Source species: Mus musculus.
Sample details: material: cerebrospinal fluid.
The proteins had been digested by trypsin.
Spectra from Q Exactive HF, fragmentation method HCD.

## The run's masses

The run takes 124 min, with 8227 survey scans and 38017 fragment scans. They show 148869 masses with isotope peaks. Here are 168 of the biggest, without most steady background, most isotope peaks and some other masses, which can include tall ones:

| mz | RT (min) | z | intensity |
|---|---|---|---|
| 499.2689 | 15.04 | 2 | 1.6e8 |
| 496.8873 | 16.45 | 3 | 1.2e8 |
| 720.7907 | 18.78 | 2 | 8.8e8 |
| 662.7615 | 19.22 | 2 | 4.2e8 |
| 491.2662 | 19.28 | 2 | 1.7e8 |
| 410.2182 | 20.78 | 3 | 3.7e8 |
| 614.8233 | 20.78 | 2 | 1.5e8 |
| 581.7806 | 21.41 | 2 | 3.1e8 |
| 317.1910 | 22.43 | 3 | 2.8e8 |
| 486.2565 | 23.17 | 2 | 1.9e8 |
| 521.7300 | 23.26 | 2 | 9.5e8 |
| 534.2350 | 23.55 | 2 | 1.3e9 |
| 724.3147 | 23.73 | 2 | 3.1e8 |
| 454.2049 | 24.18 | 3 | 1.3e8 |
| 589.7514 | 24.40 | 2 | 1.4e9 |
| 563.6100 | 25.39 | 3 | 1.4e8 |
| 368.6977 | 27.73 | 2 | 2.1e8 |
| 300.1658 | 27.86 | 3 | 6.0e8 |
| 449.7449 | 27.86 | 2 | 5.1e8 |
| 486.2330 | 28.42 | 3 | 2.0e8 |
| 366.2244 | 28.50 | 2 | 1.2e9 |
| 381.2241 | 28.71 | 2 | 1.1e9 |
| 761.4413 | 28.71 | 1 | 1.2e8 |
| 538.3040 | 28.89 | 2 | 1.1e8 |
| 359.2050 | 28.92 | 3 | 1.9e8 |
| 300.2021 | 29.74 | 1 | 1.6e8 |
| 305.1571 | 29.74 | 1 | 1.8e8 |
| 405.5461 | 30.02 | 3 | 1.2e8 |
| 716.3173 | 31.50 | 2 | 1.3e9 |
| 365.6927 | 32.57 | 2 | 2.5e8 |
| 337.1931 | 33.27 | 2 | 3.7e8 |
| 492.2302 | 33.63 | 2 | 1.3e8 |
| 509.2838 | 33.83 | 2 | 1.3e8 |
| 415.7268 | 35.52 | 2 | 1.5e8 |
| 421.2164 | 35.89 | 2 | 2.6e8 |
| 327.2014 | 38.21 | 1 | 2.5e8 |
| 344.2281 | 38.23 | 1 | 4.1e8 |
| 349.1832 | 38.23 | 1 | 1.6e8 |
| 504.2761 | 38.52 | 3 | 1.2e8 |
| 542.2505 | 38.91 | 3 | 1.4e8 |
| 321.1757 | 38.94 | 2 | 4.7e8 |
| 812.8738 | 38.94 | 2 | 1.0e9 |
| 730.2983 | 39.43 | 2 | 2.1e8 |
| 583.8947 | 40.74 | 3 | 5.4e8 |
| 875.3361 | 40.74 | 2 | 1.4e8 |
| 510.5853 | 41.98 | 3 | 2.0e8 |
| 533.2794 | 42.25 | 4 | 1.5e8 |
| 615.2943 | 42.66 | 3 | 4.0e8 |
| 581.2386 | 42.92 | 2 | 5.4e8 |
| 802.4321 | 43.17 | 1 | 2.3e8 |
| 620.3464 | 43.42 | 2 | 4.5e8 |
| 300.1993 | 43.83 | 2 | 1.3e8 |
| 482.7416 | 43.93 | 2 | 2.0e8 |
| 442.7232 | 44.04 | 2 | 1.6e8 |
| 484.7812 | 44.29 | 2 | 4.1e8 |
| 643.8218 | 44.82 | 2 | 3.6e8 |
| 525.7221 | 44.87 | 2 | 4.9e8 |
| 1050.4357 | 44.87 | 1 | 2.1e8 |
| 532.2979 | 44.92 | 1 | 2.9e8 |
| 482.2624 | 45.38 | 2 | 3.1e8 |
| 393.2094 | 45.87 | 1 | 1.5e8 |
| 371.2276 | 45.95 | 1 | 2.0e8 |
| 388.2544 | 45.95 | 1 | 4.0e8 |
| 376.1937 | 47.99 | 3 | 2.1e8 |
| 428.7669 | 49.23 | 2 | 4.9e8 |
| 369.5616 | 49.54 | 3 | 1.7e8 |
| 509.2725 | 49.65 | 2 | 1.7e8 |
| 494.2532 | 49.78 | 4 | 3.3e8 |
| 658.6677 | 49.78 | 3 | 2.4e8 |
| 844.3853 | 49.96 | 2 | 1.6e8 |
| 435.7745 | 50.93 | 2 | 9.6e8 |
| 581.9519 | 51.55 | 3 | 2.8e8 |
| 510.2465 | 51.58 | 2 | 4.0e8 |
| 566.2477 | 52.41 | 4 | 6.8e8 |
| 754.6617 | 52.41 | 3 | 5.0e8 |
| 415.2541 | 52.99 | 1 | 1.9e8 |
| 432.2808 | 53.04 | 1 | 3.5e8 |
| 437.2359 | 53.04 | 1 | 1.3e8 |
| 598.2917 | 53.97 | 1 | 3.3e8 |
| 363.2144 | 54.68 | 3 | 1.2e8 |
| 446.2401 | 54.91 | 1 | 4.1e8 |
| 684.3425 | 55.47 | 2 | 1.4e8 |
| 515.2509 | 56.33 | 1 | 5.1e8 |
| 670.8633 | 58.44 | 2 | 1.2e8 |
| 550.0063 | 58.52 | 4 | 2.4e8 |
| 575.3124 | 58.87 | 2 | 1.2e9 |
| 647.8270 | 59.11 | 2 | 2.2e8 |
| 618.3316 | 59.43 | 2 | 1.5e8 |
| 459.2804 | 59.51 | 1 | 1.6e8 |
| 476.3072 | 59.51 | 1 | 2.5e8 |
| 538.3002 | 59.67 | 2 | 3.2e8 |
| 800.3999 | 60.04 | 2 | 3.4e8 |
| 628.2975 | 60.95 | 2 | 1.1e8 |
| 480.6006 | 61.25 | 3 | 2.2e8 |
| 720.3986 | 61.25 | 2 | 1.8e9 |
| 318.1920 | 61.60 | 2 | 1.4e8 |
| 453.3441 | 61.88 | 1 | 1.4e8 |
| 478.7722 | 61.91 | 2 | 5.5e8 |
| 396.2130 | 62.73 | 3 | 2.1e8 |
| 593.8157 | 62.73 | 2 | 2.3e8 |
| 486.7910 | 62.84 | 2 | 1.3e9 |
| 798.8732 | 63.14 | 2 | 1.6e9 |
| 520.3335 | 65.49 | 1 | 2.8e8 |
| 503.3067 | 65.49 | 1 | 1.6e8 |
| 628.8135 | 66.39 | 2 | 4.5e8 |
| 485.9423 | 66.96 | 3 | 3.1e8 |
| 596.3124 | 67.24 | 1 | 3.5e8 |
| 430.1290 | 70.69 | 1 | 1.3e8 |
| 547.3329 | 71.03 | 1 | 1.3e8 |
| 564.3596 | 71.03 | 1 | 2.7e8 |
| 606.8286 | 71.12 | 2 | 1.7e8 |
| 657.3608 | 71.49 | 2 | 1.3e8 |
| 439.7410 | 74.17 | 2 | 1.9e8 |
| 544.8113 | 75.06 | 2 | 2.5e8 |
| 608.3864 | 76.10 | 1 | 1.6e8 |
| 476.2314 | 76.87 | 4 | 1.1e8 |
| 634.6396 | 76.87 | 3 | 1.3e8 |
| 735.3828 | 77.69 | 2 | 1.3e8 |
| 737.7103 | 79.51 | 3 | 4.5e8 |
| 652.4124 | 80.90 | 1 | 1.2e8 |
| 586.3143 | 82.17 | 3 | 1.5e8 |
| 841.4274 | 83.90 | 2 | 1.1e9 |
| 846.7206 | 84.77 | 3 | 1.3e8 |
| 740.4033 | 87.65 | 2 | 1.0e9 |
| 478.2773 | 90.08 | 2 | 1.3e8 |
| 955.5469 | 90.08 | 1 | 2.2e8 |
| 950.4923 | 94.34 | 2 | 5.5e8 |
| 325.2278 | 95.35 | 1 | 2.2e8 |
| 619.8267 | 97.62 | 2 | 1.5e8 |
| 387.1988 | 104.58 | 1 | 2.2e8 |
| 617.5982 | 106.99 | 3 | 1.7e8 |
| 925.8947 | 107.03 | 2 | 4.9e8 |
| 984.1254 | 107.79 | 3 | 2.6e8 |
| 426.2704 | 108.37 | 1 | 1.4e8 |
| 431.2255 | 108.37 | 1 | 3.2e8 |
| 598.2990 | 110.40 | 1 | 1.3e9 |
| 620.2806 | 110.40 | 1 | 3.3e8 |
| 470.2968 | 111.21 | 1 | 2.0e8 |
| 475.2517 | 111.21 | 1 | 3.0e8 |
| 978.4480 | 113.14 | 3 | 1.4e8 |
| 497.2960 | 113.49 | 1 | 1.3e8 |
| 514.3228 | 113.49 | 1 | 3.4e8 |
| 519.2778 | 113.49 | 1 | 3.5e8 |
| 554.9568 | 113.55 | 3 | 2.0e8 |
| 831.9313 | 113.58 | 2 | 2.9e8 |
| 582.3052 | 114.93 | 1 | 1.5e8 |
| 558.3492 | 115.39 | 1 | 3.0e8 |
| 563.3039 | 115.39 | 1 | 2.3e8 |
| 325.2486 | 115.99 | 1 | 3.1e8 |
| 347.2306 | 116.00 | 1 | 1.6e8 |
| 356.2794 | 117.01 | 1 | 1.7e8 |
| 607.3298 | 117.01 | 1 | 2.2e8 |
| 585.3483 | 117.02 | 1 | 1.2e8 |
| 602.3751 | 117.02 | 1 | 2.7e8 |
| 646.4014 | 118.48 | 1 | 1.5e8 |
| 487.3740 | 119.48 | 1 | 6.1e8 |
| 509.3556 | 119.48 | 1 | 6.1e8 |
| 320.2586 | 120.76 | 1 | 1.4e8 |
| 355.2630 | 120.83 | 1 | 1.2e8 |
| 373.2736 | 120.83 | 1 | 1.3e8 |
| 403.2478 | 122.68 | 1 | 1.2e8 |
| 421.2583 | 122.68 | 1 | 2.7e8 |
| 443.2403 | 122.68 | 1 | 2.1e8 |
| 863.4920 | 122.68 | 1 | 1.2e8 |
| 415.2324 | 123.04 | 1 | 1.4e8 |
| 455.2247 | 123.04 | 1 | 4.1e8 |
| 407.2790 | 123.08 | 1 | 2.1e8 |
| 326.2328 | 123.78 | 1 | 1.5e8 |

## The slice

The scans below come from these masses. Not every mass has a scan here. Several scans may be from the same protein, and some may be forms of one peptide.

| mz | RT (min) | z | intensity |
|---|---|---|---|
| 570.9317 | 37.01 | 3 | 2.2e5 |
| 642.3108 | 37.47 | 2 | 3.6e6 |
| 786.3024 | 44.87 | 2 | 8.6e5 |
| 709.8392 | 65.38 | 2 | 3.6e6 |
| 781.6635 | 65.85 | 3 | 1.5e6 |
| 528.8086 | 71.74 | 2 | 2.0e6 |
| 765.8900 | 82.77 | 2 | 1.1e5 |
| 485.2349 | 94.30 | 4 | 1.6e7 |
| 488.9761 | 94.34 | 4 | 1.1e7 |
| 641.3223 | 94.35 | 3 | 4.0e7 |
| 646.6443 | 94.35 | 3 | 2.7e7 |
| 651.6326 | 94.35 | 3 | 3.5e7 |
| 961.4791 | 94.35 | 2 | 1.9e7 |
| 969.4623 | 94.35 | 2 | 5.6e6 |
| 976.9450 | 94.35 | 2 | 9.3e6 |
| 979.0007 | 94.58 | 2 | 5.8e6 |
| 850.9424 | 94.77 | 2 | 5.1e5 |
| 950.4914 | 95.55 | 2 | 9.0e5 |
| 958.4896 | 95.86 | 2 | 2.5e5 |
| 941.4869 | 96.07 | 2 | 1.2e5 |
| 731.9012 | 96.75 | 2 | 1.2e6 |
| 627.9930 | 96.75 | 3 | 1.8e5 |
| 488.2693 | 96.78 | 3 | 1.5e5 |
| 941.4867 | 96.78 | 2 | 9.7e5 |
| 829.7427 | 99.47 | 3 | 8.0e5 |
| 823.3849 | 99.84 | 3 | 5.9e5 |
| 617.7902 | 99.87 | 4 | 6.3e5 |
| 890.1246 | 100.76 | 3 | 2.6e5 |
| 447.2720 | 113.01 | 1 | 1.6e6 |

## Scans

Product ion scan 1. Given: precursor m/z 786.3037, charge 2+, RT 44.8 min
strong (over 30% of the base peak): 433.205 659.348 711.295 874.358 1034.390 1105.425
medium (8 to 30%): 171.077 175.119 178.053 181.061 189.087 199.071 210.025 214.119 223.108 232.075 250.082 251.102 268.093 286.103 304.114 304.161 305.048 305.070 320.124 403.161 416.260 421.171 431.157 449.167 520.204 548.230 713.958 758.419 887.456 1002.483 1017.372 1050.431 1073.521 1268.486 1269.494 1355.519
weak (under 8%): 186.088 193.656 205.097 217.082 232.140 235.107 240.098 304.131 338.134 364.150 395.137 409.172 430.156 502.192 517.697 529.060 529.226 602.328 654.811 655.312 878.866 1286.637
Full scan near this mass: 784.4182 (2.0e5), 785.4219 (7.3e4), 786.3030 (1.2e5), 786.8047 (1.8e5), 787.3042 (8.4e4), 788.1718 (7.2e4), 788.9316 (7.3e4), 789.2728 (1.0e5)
Best match: ESSYAC(+57.02)YYDEER, 99%
Protein: Legumain (Lgmn, O89017)
Peak assignments:
175.119 y1
189.087 a2
199.071 b2-H2O
217.082 b2
223.108 internal-SY-CO
232.075 internal-AC(+57.02)
235.107 internal-YA
251.102 internal-SY
286.103 b3-H2O
304.114 b3
304.161 y2
320.124 internal-SSY-H2O
338.134 internal-SSY
395.137 internal-YAC(+57.02)
409.172 internal-SSYA
433.205 y3
449.167 b4-H2O
517.697 y7^2+
520.204 b5-H2O
548.230 y4
711.295 y5
874.358 y6
1034.390 y7
1105.425 y8
1268.486 y9
1269.494 y9 M+1
1355.519 y10

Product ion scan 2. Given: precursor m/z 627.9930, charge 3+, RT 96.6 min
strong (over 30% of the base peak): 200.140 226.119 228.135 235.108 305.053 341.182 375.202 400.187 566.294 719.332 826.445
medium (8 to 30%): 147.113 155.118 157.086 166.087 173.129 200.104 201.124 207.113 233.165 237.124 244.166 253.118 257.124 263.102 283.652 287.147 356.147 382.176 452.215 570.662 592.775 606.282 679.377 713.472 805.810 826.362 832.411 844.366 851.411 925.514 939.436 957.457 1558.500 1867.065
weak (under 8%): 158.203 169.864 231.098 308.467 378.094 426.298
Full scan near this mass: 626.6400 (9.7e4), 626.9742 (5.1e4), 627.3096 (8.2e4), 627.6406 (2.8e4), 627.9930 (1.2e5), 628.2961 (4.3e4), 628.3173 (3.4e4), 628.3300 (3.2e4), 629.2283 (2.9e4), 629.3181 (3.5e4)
Best match: AQGLTEEDIVFLPQPD(-18.01)K, 90%
Protein: Prostaglandin-H2 D-isomerase (Ptgds, O09114)
Peak assignments:
147.113 y1
200.104 b2
226.119 y2-H2O
257.124 b3
283.652 y5^2+
341.182 y3
452.215 y4-NH3
566.294 y5
679.377 y6
826.362 b8-H2O
826.445 y7
844.366 b8
925.514 y8
939.436 b9-H2O
957.457 b9

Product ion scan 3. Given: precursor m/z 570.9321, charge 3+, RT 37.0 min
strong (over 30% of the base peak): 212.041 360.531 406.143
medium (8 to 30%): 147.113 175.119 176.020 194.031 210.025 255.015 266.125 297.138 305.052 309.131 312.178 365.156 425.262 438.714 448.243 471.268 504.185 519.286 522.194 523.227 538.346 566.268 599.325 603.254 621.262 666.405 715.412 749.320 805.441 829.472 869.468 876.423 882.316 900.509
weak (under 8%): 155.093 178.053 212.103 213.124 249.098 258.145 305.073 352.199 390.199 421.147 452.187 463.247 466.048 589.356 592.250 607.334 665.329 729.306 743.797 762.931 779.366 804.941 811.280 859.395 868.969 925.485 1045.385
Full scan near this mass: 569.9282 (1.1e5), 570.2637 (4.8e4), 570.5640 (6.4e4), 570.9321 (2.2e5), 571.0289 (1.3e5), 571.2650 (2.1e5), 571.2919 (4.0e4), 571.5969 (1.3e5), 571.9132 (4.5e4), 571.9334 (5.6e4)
Best match: HQADAC(+47.98)HAYQIIHR, 90%
Protein: Legumain (Lgmn, O89017)
Peak assignments:
175.119 y1
249.098 b2-NH3
266.125 b2
312.178 y2
406.143 b7^2+
425.262 y3
452.187 b4
519.286 y8^2+
523.227 b5
538.346 y4
666.405 y5
811.280 b7
829.472 y6
882.316 b8
900.509 y7
1045.385 b9

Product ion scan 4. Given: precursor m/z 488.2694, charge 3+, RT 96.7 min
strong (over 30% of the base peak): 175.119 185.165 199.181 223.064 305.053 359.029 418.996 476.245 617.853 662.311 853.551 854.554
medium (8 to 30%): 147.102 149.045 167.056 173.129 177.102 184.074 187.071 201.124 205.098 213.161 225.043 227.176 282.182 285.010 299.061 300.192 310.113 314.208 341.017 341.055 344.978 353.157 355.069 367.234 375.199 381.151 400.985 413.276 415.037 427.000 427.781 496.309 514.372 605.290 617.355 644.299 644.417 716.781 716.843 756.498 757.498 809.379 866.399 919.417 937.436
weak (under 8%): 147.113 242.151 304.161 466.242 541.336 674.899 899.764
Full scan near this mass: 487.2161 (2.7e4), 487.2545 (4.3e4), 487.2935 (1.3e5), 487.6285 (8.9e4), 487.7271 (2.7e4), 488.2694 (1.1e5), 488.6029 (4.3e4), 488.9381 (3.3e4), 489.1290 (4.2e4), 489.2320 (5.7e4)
Best match: IVSLLAGFGETAER, 99%
Protein: Legumain (Lgmn, O89017)
Peak assignments:
175.119 y1
185.165 a2
213.161 b2
242.151 internal-LAG
282.182 b3-H2O
300.192 b3
304.161 y2
314.208 internal-SLL
375.199 y3
413.276 b4
476.245 y4
605.290 y5
644.299 y6-H2O
662.311 y6
809.379 y7
866.399 y8
937.436 y9

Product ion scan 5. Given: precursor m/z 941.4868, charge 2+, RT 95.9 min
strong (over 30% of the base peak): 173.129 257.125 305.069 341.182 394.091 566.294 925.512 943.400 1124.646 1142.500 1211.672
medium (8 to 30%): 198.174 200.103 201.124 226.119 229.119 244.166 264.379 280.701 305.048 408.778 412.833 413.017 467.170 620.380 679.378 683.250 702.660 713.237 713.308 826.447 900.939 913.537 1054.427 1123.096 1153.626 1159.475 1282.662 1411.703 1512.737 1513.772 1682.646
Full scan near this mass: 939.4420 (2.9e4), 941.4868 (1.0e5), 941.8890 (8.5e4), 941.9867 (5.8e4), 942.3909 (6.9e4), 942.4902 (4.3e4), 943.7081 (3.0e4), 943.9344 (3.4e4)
Same neutral mass as scan 2, at another charge. Shared peaks include that scan's b2, b3, y3, y5, y6, y7 and y8.
Best match: AQGLTEEDIVFLPQPD(-18.01)K, 90%
Protein: Prostaglandin-H2 D-isomerase (Ptgds, O09114)
Peak assignments:
200.103 b2
226.119 y2-H2O
257.125 b3
341.182 y3
566.294 y5
679.378 y6
826.447 y7
925.512 y8
1153.626 y10
1282.662 y11
1411.703 y12

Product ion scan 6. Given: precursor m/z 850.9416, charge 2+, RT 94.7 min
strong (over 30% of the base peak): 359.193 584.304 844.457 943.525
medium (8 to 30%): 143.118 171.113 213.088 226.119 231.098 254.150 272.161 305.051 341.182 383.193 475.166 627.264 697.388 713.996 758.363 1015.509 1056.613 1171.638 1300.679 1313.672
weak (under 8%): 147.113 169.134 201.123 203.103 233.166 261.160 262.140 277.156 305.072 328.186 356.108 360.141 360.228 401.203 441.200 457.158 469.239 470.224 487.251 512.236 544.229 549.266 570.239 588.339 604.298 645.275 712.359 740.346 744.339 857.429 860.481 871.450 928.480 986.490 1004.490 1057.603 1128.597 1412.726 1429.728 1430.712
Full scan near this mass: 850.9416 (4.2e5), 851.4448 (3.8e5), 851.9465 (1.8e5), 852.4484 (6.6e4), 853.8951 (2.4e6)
Best match: GLTEEDIVFLPQPDK, 99%
Protein: Prostaglandin-H2 D-isomerase (Ptgds, O09114)
Peak assignments:
143.118 a2
147.113 y1
171.113 b2
203.103 internal-TE-CO
213.088 internal-PD
226.119 internal-PQ
231.098 internal-TE
233.166 internal-FL-CO
254.150 b3-H2O
261.160 internal-FL
262.140 y2
272.161 b3
328.186 internal-DIV
341.182 y3-H2O
359.193 y3
360.141 internal-TEE
360.228 internal-IVF
383.193 b4-H2O
401.203 b4
469.239 y4-H2O
470.224 y4-NH3
475.166 internal-TEED
487.251 y4
512.236 b5-H2O
584.304 y5
627.264 b6-H2O
645.275 b6
697.388 y6
740.346 b7-H2O
758.363 b7
844.457 y7
857.429 b8
943.525 y8
986.490 b9-H2O
1004.490 b9
1056.613 y9
1171.638 y10
1300.679 y11
1429.728 y12

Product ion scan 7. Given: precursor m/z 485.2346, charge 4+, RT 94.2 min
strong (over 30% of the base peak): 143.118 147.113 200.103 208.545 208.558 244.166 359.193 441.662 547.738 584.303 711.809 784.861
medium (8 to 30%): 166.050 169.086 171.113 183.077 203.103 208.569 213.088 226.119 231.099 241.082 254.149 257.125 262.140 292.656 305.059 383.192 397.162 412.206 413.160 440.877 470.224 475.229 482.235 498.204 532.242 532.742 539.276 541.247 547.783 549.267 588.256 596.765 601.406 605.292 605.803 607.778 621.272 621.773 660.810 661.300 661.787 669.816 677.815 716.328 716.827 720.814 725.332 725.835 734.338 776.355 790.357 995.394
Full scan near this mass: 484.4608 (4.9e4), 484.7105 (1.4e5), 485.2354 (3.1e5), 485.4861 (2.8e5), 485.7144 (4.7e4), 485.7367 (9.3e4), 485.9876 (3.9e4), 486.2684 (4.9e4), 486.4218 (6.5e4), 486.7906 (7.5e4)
Relative to scan 2, this peptide measures about 55.95 Da heavier. The peaks in common include scan 2's b2, b3 and y1.
Best match: AQGLTEEDIVFLPQPDK plus a calcium ion in place of two protons (+37.947 Da), site not determined, 90%
Protein: Prostaglandin-H2 D-isomerase (Ptgds, O09114)
Peak assignments:
147.113 y1
183.077 b2-NH3
200.103 b2
257.125 b3
262.140 y2
292.656 y5^2+
359.193 y3
470.224 y4-NH3
584.303 y5
605.292 y10^2+
660.810 y11-H2O^2+
661.300 y11-NH3^2+
669.816 y11^2+
725.332 y12-H2O^2+
725.835 y12-H2O^2+ M+1
734.338 y12^2+
776.355 y13-NH3^2+
784.861 y13^2+
995.394 b9

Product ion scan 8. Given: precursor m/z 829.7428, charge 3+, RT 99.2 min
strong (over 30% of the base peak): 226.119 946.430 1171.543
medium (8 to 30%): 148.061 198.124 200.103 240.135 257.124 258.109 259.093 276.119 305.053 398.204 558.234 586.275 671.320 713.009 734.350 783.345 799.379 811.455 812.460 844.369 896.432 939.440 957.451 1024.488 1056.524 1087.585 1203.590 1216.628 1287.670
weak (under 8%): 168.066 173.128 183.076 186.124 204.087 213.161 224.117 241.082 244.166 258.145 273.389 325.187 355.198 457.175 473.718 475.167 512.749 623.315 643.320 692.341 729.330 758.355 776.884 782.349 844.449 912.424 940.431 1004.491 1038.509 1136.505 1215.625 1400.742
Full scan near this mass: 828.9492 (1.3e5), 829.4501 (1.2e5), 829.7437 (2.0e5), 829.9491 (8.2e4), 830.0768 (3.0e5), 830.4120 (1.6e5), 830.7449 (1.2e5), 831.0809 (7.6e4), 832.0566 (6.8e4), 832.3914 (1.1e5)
Relative to scan 5, the neutral mass is about 605.25 Da heavier. Recurring here: scan 5's b2 and b3. Shifted by that mass: that scan's y3 to 946.430 (y7 here), y5 to 1171.543 (y9 here).
Best match: AQGLTEEDIVFLPQPDK(+57.02)C(+57.02)IQE, 70%; or other, 30%
Protein: Prostaglandin-H2 D-isomerase (Ptgds, O09114), if the peptide is right
Peak assignments:
148.061 y1
183.076 b2-NH3
198.124 internal-PQ-CO
200.103 b2
213.161 internal-IV
226.119 internal-PQ
257.124 b3
258.109 y2-H2O
259.093 y2-NH3
276.119 y2
398.204 internal-PDK(+57.02)
473.718 y7^2+
475.167 internal-TEED
558.234 internal-PDK(+57.02)C(+57.02)
586.275 y9^2+
623.315 internal-PQPDK(+57.02)
671.320 internal-PDK(+57.02)C(+57.02)I
734.350 y5
783.345 internal-PQPDK(+57.02)C(+57.02)
799.379 internal-PDK(+57.02)C(+57.02)IQ
844.369 b8
939.440 b9-H2O
940.431 b9-NH3
946.430 y7
957.451 b9
1038.509 b10-H2O
1056.524 b10
1171.543 y9
1203.590 b11

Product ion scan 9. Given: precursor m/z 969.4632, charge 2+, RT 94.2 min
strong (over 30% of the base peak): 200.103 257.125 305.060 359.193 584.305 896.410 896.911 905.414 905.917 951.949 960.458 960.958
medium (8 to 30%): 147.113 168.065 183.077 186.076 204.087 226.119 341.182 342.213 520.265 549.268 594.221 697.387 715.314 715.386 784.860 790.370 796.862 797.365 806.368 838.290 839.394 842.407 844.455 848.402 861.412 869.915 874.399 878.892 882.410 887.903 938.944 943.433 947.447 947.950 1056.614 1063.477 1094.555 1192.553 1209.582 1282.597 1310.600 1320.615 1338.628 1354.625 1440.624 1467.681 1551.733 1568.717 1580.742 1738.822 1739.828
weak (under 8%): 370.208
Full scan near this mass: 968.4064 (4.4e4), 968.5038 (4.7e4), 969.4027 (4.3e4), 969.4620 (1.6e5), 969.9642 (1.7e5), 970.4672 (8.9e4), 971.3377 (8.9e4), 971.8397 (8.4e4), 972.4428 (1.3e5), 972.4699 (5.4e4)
Same neutral mass as scan 7, at another charge and at about the same time. The peaks in common include scan 7's b2, b3, y1, y3, y5 and y13^2+.
Best match: AQGLTEEDIVFLPQPDK, carrying a calcium ion in place of two protons (+37.947 Da) at an undetermined site, 90%
Protein: Prostaglandin-H2 D-isomerase (Ptgds, O09114)
Peak assignments:
147.113 y1
183.077 b2-NH3
200.103 b2
226.119 internal-PQ
257.125 b3
341.182 y3-H2O
342.213 a4
359.193 y3
370.208 b4
584.305 y5
697.387 y6
784.860 y13^2+
844.455 y7
869.915 y15^2+
960.458 parent-H2O^2+
960.958 parent-NH3^2+
1056.614 y9
1192.553 y10-NH3
1209.582 y10
1320.615 y11-H2O
1338.628 y11
1354.625 b12
1467.681 y12
1568.717 y13
1738.822 y15
1739.828 y15 M+1

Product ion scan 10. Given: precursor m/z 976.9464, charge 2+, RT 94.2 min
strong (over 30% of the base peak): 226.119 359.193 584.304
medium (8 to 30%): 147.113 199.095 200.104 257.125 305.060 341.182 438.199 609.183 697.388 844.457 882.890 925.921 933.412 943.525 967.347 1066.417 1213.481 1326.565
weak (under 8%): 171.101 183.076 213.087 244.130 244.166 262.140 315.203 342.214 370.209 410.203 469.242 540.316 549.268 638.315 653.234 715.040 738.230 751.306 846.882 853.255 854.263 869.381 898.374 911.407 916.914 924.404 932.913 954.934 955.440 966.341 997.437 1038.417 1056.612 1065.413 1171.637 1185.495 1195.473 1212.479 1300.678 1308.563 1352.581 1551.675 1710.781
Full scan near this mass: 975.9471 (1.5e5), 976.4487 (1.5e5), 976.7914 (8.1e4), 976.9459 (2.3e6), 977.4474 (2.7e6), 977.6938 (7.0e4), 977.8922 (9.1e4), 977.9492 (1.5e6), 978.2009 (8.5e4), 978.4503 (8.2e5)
Compared with scan 9, this peptide measures about 14.97 Da heavier. Recurring here: scan 9's b3, b4, y1, y3, y5, y6, y7 and y9.
Best match: AQGLTEEDIVFLPQPDK with an iron(III) ion in place of three protons (+52.911 Da) (unlocalised), 90%
Protein: Prostaglandin-H2 D-isomerase (Ptgds, O09114)
Peak assignments:
147.113 y1
183.076 b2-NH3
200.104 b2
213.087 internal-PD
226.119 internal-PQ
244.130 y2-H2O
257.125 b3
262.140 y2
341.182 y3-H2O
342.214 a4
359.193 y3
370.209 b4
438.199 internal-PQPD
469.242 y4-H2O
584.304 y5
697.388 y6
844.457 y7
932.913 y16-NH3^2+
933.412 y16-NH3^2+ M+1
943.525 y8
1056.612 y9
1171.637 y10
1300.678 y11

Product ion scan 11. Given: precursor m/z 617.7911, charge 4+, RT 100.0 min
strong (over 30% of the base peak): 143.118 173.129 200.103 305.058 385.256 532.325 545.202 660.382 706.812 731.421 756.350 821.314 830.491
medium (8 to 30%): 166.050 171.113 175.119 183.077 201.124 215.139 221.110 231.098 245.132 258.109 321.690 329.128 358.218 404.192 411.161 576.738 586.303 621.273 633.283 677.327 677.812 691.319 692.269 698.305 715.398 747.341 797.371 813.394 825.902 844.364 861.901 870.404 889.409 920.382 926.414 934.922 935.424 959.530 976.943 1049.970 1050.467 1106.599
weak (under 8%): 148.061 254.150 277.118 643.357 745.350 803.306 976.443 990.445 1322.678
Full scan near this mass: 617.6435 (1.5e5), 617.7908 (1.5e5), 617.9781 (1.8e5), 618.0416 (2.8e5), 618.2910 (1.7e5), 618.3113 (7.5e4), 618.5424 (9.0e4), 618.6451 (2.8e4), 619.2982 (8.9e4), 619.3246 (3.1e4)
Compared with scan 9, the neutral mass is about 530.22 Da heavier. The peaks in common include scan 9's b2. Shifted by that mass, divided by the ion's charge: that scan's y1 to 677.327 (y5 here), y13^2+ to 1049.970 (y17^2+ here).
Best match: AQGLTEEDIVFLPQPDKC(+57.02)IQE plus a calcium ion in place of two protons (+37.947 Da), site not determined, 90%
Protein: Prostaglandin-H2 D-isomerase (Ptgds, O09114)
Peak assignments:
148.061 y1
183.077 b2-NH3
200.103 b2
258.109 y2-H2O
576.738 y9^2+
633.283 y10^2+
677.327 y5
698.305 y11-NH3^2+
706.812 y11^2+
747.341 y12-H2O^2+
756.350 y12^2+
844.364 b8
861.901 y14-NH3^2+
870.404 y14^2+
926.414 y15-NH3^2+
934.922 y15^2+
935.424 y15^2+ M+1
990.445 y16-H2O^2+
1049.970 y17^2+
1050.467 y17^2+ M+1

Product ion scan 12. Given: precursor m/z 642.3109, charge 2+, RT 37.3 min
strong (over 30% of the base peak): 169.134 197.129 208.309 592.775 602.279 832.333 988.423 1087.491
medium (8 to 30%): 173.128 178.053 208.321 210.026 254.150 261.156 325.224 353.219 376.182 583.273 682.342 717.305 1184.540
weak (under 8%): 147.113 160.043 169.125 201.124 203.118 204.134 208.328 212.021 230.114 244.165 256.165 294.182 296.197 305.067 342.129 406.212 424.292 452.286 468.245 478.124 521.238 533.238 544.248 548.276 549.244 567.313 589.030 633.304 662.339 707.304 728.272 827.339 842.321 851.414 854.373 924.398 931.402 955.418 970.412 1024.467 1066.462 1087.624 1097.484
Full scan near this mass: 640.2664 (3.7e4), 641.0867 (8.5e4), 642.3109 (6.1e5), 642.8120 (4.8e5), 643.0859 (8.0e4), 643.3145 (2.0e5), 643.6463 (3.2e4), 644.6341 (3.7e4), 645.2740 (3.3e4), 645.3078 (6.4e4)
Best match: VPVGVDDPEDGGK, 99%
Protein: Legumain (Lgmn, O89017)
Peak assignments:
147.113 y1
169.134 a2
197.129 b2
204.134 y2
254.150 internal-PVG
256.165 internal-VGV
261.156 y3
296.197 b3
325.224 a4
342.129 internal-DPE
353.219 b4
376.182 y4
424.292 a5
452.286 b5
468.245 internal-PVGVD
544.248 y11^2+
567.313 b6
583.273 internal-PVGVDD
592.775 y12^2+
602.279 y6
633.304 parent-H2O^2+
682.342 b7
717.305 y7
832.333 y8
931.402 y9
970.412 y10-H2O
988.423 y10
1087.491 y11
1184.540 y12

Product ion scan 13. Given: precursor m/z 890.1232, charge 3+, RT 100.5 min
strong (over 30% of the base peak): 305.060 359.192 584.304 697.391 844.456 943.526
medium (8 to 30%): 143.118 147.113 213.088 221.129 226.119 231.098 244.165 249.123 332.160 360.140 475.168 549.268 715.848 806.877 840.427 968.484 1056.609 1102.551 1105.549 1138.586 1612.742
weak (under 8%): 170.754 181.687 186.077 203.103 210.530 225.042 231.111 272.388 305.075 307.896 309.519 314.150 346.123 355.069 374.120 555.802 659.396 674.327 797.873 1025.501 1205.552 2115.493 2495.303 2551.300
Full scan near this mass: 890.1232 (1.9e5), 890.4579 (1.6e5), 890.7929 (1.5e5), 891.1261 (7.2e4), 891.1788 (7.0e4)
Relative to scan 6, this peptide measures about 967.48 Da heavier. Shared peaks include that scan's y1, y3, y5, y6, y7, y8 and y9. Shifted by that mass: that scan's b2 to 1138.586 (b10 here), b6 to 1612.742 (b14 here).
Best match: FTTFSK(+57.02)AQGLTEEDIVFLPQPDK, 70%; or other, 30%
Protein: Prostaglandin-H2 D-isomerase (Ptgds, O09114), if the peptide is right
Peak assignments:
147.113 y1
203.103 internal-TT
213.088 internal-PD
221.129 a2
226.119 internal-PQ
231.098 internal-TE
231.111 b2-H2O
249.123 b2
332.160 b3-H2O
359.192 y3
360.140 internal-TEE
374.120 internal-EED
475.168 internal-TEED
584.304 y5
697.391 y6
797.873 b14-H2O^2+
806.877 b14^2+
840.427 b7
844.456 y7
943.526 y8
968.484 b8
1025.501 b9
1056.609 y9
1138.586 b10
1612.742 b14

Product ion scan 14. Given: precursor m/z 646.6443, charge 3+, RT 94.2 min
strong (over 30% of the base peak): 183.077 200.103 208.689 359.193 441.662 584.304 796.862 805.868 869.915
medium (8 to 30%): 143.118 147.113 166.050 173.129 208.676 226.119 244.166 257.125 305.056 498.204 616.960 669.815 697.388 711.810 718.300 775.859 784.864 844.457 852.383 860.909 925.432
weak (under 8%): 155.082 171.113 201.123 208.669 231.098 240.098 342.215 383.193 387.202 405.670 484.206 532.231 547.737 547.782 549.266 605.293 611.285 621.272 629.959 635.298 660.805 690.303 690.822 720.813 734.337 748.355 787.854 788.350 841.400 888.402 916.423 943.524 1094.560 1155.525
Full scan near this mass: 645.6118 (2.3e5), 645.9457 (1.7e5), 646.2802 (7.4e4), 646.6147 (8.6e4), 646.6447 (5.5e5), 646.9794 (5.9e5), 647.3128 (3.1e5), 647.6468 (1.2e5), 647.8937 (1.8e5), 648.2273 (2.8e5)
Same neutral mass and time as scan 7, whose b2, b3, y3, y5, y10^2+, y11^2+, y12^2+ and y13^2+ recur. So this is probably the same peptide, though this scan can't settle it alone.
Best match: none found

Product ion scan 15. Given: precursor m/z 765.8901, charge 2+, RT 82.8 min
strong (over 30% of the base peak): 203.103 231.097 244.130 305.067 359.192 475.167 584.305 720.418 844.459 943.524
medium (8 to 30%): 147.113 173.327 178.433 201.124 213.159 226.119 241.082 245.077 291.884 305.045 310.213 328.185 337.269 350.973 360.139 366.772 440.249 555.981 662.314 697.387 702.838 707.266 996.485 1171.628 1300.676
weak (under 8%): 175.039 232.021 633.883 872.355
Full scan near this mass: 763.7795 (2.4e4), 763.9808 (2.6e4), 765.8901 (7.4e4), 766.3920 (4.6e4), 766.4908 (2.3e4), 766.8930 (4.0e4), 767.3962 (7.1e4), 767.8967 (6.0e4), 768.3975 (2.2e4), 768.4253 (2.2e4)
Relative to scan 6, this peptide measures about 170.10 Da lighter. Recurring here: that scan's y1, y3, y5, y6, y7, y8, y10 and y11. Shifted by that mass: scan 6's b4 to 231.097 (b2 here), b6 to 475.167 (b4 here).
Best match: TEEDIVFLPQPDK, 99%
Protein: Prostaglandin-H2 D-isomerase (Ptgds, O09114)
Peak assignments:
147.113 y1
203.103 a2
213.159 internal-IV
226.119 internal-PQ
231.097 b2
244.130 y2-H2O
245.077 internal-ED
328.185 internal-DIV
359.192 y3
360.139 b3
475.167 b4
584.305 y5
697.387 y6
844.459 y7
943.524 y8
1171.628 y10
1300.676 y11

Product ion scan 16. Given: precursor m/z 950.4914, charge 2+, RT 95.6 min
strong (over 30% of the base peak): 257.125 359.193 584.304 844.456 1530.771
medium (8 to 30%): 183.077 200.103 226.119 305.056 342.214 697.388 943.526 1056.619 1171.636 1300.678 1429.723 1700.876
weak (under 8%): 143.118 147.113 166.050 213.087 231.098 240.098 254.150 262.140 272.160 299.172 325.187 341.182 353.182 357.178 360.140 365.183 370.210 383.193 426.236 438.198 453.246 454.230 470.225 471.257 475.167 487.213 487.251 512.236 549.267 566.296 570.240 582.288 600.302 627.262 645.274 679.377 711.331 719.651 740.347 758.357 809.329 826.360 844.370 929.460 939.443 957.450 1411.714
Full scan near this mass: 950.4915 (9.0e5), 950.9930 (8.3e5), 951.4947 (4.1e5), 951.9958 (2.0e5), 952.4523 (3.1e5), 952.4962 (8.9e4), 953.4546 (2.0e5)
Compared with scan 5, this peptide measures about 18.01 Da heavier. Recurring here: that scan's b2 and b3. Moved by the same mass: scan 5's y3 to 359.193, y5 to 584.304, y6 to 697.388, y7 to 844.456, y8 to 943.526.
Best match: AQGLTEEDIVFLPQPDK, 99%
Protein: Prostaglandin-H2 D-isomerase (Ptgds, O09114)
Peak assignments:
147.113 y1
183.077 b2-NH3
200.103 b2
213.087 internal-PD
226.119 internal-PQ
231.098 internal-TE
240.098 b3-NH3
254.150 internal-GLT-H2O
257.125 b3
262.140 y2
272.160 internal-GLT
299.172 internal-QGL
341.182 y3-H2O
342.214 a4
353.182 b4-NH3
359.193 y3
360.140 internal-TEE
370.210 b4
438.198 internal-PQPD
453.246 b5-H2O
454.230 b5-NH3
470.225 y4-NH3
471.257 b5
475.167 internal-TEED
487.251 y4
566.296 y5-H2O
582.288 b6-H2O
584.304 y5
600.302 b6
679.377 y6-H2O
697.388 y6
711.331 b7-H2O
826.360 b8-H2O
844.370 b8
844.456 y7
929.460 a9
939.443 b9-H2O
943.526 y8
957.450 b9
1056.619 y9
1171.636 y10
1300.678 y11
1411.714 y12-H2O
1429.723 y12
1530.771 y13
1700.876 y15

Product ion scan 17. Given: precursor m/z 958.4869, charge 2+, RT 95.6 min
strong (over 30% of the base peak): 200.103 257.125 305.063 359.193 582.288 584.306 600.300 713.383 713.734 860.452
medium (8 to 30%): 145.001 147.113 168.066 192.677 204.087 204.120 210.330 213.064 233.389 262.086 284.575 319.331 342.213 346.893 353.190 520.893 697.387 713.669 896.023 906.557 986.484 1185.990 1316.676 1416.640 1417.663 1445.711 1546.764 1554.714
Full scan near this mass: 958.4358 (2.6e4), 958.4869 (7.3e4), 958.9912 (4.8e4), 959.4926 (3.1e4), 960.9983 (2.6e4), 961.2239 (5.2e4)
Relative to scan 16, the neutral mass is about 15.99 Da heavier. Recurring here: that scan's b2, b3, b6, y1 and y3. Shifted by that mass: scan 16's y6 to 713.383, y7 to 860.452, y12 to 1445.711, y13 to 1546.764.
Best match: AQGLTEEDIVFLP(+15.99)QPDK, 70%; or other, 30%
Protein: Prostaglandin-H2 D-isomerase (Ptgds, O09114), if the peptide is right
Peak assignments:
147.113 y1
200.103 b2
257.125 b3
359.193 y3
582.288 b6-H2O
600.300 b6
713.383 y6
860.452 y7
1316.676 b12
1445.711 y12
1546.764 y13

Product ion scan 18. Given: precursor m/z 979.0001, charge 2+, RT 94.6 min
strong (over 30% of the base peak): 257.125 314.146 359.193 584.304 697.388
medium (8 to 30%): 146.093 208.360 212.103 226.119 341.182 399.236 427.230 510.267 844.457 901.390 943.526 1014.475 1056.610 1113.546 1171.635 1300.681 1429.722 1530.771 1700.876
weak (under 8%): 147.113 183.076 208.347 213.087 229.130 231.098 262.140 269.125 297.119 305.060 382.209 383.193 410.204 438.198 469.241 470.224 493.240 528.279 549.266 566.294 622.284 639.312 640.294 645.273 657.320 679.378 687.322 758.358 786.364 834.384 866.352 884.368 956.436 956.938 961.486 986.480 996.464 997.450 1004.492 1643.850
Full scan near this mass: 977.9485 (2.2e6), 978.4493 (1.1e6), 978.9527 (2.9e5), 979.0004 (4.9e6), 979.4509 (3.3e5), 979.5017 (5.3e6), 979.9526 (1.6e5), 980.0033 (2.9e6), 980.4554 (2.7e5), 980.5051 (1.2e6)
Relative to scan 16, this peptide measures about 57.02 Da heavier. The peaks in common include that scan's y7, y8, y9, y10, y11, y12, y13 and y15. Shifted by that mass: scan 16's b2 to 257.125, b3 to 314.146, b4 to 427.230, b5 to 528.279, b6 to 657.320.
Best match: (+57.02)-AQGLTEEDIVFLPQPDK, 55%; or other, 45%
Protein: Prostaglandin-H2 D-isomerase (Ptgds, O09114), if the peptide is right
Peak assignments:
147.113 y1
213.087 internal-PD
226.119 internal-PQ
229.130 a2
231.098 internal-TE
257.125 b2
262.140 y2
297.119 b3-NH3
314.146 b3
341.182 y3-H2O
359.193 y3
399.236 a4
410.204 b4-NH3
427.230 b4
438.198 internal-PQPD
469.241 y4-H2O
470.224 y4-NH3
510.267 b5-H2O
528.279 b5
566.294 y5-H2O
584.304 y5
639.312 b6-H2O
640.294 b6-NH3
657.320 b6
679.378 y6-H2O
697.388 y6
786.364 b7
844.457 y7
884.368 b8-NH3
901.390 b8
943.526 y8
986.480 a9
996.464 b9-H2O
997.450 b9-NH3
1014.475 b9
1056.610 y9
1113.546 b10
1171.635 y10
1300.681 y11
1429.722 y12
1530.771 y13
1643.850 y14
1700.876 y15

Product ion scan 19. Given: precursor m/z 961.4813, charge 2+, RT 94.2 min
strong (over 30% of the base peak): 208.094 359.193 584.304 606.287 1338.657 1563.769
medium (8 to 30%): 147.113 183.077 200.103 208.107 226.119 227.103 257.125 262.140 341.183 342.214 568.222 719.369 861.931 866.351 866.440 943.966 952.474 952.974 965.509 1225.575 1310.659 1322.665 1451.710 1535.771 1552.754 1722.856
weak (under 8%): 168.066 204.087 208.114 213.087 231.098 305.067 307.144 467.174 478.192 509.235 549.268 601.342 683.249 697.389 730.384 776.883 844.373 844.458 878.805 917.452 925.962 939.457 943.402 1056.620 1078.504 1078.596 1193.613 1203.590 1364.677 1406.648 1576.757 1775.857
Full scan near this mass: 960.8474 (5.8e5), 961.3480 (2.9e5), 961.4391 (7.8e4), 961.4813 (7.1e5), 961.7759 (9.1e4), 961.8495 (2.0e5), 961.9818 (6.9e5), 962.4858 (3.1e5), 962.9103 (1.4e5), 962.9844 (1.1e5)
Relative to scan 16, the neutral mass is about 21.98 Da heavier. The peaks in common include that scan's b3, y1, y2, y3, y5, y6, y7 and y9. Moved by the same mass: that scan's b8 to 866.351, y10 to 1193.613, y11 to 1322.665, y12 to 1451.710, y13 to 1552.754.
Best match: AQGLTEEDIVFLPQPDK, carrying a sodium ion in place of a proton (+21.982 Da) at an undetermined site, 90%
Protein: Prostaglandin-H2 D-isomerase (Ptgds, O09114)
Peak assignments:
147.113 y1
183.077 b2-NH3
200.103 b2
213.087 internal-PD
226.119 internal-PQ
231.098 internal-TE
257.125 b3
262.140 y2
341.183 y3-H2O
359.193 y3
584.304 y5
697.389 y6
776.883 y13^2+
844.458 y7
861.931 y15^2+
866.351 b8
917.452 y16-NH3^2+
925.962 y16^2+
952.474 parent-H2O^2+
952.974 parent-NH3^2+
1056.620 y9
1078.504 b10
1193.613 y10
1225.575 b11
1310.659 a12
1322.665 y11
1338.657 b12
1451.710 y12
1535.771 a14
1552.754 y13
1563.769 b14
1722.856 y15
1775.857 b16

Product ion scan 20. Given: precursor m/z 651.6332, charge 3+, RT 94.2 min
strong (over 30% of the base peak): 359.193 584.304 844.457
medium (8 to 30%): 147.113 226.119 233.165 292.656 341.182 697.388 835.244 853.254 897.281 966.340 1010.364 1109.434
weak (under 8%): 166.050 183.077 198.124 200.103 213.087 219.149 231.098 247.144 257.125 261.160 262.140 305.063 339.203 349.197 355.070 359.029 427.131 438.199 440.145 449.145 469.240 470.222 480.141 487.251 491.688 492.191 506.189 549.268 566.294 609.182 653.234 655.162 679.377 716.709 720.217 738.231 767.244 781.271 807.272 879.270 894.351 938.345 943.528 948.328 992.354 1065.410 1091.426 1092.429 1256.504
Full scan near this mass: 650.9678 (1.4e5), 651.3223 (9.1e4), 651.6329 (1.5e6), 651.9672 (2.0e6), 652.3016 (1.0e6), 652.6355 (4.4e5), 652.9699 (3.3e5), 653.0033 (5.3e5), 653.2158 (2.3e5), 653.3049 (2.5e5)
The same neutral mass as scan 10, at another charge and at about the same time. Recurring here: that scan's b3, y1, y2, y3, y5, y6, y7 and y8.
Best match: AQGLTEEDIVFLPQPDK and an iron(III) ion in place of three protons (+52.911 Da), position not fixed by the fragments, 90%
Protein: Prostaglandin-H2 D-isomerase (Ptgds, O09114)
Peak assignments:
147.113 y1
183.077 b2-NH3
198.124 internal-PQ-CO
200.103 b2
213.087 internal-PD
219.149 internal-VF-CO
226.119 internal-PQ
233.165 internal-FL-CO
247.144 internal-VF
257.125 b3
261.160 internal-FL
262.140 y2
292.656 y5^2+
339.203 internal-LPQ
341.182 y3-H2O
349.197 y6^2+
359.193 y3
438.199 internal-PQPD
469.240 y4-H2O
470.222 y4-NH3
487.251 y4
566.294 y5-H2O
584.304 y5
679.377 y6-H2O
697.388 y6
844.457 y7
879.270 b8-H2O
897.281 b8
943.528 y8
992.354 b9-H2O
1010.364 b9
1091.426 b10-H2O
1092.429 b10-H2O M+1
1109.434 b10
1256.504 b11

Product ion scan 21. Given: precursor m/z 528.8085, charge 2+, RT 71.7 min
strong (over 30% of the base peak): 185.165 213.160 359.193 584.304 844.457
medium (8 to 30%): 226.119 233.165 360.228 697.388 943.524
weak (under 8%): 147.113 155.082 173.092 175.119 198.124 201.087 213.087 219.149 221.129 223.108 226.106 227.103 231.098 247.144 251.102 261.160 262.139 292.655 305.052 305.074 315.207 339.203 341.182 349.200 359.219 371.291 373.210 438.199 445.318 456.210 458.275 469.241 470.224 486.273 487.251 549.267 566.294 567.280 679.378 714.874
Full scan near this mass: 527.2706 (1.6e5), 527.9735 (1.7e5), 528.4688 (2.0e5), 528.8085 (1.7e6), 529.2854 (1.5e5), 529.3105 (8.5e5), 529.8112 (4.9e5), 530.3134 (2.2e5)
Compared with scan 15, this peptide measures about 474.16 Da lighter. The peaks in common include scan 15's y1, y3, y5, y6, y7 and y8.
Best match: IVFLPQPDK, 99%
Protein: Prostaglandin-H2 D-isomerase (Ptgds, O09114)
Peak assignments:
147.113 y1
185.165 a2
198.124 internal-PQ-CO
213.087 internal-PD
213.160 b2
219.149 internal-VF-CO
226.119 internal-PQ
233.165 internal-FL-CO
247.144 internal-VF
261.160 internal-FL
262.139 y2
292.655 y5^2+
339.203 internal-LPQ
341.182 y3-H2O
349.200 y6^2+
359.193 y3
360.228 b3
438.199 internal-PQPD
469.241 y4-H2O
470.224 y4-NH3
486.273 internal-FLPQ
487.251 y4
566.294 y5-H2O
567.280 y5-NH3
584.304 y5
679.378 y6-H2O
697.388 y6
844.457 y7
943.524 y8

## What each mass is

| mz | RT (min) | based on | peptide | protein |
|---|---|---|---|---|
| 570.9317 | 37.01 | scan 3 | HQADAC(+47.98)HAYQIIHR | Lgmn |
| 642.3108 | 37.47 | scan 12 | VPVGVDDPEDGGK | Lgmn |
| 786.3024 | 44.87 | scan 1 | ESSYAC(+57.02)YYDEER | Lgmn |
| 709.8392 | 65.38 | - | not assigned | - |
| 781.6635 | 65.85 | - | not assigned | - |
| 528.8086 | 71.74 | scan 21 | IVFLPQPDK | Ptgds |
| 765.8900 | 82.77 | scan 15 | TEEDIVFLPQPDK | Ptgds |
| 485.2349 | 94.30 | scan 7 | AQGLTEEDIVFLPQPDK with a calcium ion in place of two protons (+37.947 Da) (unlocalised) | Ptgds |
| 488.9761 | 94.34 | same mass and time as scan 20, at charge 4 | AQGLTEEDIVFLPQPDK plus an iron(III) ion in place of three protons (+52.911 Da), site not determined | Ptgds |
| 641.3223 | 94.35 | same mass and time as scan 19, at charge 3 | AQGLTEEDIVFLPQPDK and a sodium ion in place of a proton (+21.982 Da), position not fixed by the fragments | Ptgds |
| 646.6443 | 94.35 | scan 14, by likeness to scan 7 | AQGLTEEDIVFLPQPDK with a calcium ion in place of two protons (+37.947 Da) (unlocalised) | Ptgds |
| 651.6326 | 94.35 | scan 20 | AQGLTEEDIVFLPQPDK plus an iron(III) ion in place of three protons (+52.911 Da), site not determined | Ptgds |
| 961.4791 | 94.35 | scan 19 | AQGLTEEDIVFLPQPDK plus a sodium ion in place of a proton (+21.982 Da), site not determined | Ptgds |
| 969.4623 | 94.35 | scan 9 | AQGLTEEDIVFLPQPDK and a calcium ion in place of two protons (+37.947 Da), position not fixed by the fragments | Ptgds |
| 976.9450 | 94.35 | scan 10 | AQGLTEEDIVFLPQPDK plus an iron(III) ion in place of three protons (+52.911 Da), site not determined | Ptgds |
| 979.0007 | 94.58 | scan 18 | (+57.02)-AQGLTEEDIVFLPQPDK (uncertain) | Ptgds, if the peptide is right |
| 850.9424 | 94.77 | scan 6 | GLTEEDIVFLPQPDK | Ptgds |
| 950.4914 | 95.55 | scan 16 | AQGLTEEDIVFLPQPDK | Ptgds |
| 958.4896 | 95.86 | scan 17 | AQGLTEEDIVFLP(+15.99)QPDK (uncertain) | Ptgds, if the peptide is right |
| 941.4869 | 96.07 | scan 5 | AQGLTEEDIVFLPQPD(-18.01)K | Ptgds |
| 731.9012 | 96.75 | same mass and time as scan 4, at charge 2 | IVSLLAGFGETAER | Lgmn |
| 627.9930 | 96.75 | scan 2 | AQGLTEEDIVFLPQPD(-18.01)K | Ptgds |
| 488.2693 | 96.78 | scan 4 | IVSLLAGFGETAER | Lgmn |
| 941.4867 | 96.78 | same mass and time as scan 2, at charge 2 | AQGLTEEDIVFLPQPD(-18.01)K | Ptgds |
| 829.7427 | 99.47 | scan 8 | AQGLTEEDIVFLPQPDK(+57.02)C(+57.02)IQE (uncertain) | Ptgds, if the peptide is right |
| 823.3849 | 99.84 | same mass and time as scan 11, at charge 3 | AQGLTEEDIVFLPQPDKC(+57.02)IQE, carrying a calcium ion in place of two protons (+37.947 Da) at an undetermined site | Ptgds |
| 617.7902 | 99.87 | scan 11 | AQGLTEEDIVFLPQPDKC(+57.02)IQE and a calcium ion in place of two protons (+37.947 Da), position not fixed by the fragments | Ptgds |
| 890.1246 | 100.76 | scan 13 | FTTFSK(+57.02)AQGLTEEDIVFLPQPDK (uncertain) | Ptgds, if the peptide is right |
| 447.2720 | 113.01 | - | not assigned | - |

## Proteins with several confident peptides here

- Scans 1, 3, 4 and 12: 4 peptides of Legumain (Lgmn, O89017). These scans cover residues 18-30, 47-60, 216-227 and 354-367 of its 435 residues.
- Scans 2, 5, 6, 7, 9, 10, 11, 15, 16, 19, 20 and 21: 5 peptides of Prostaglandin-H2 D-isomerase (Ptgds, O09114). These scans cover residues 169-189 of its 189 residues. Scans 8, 13, 17 and 18 may belong here too.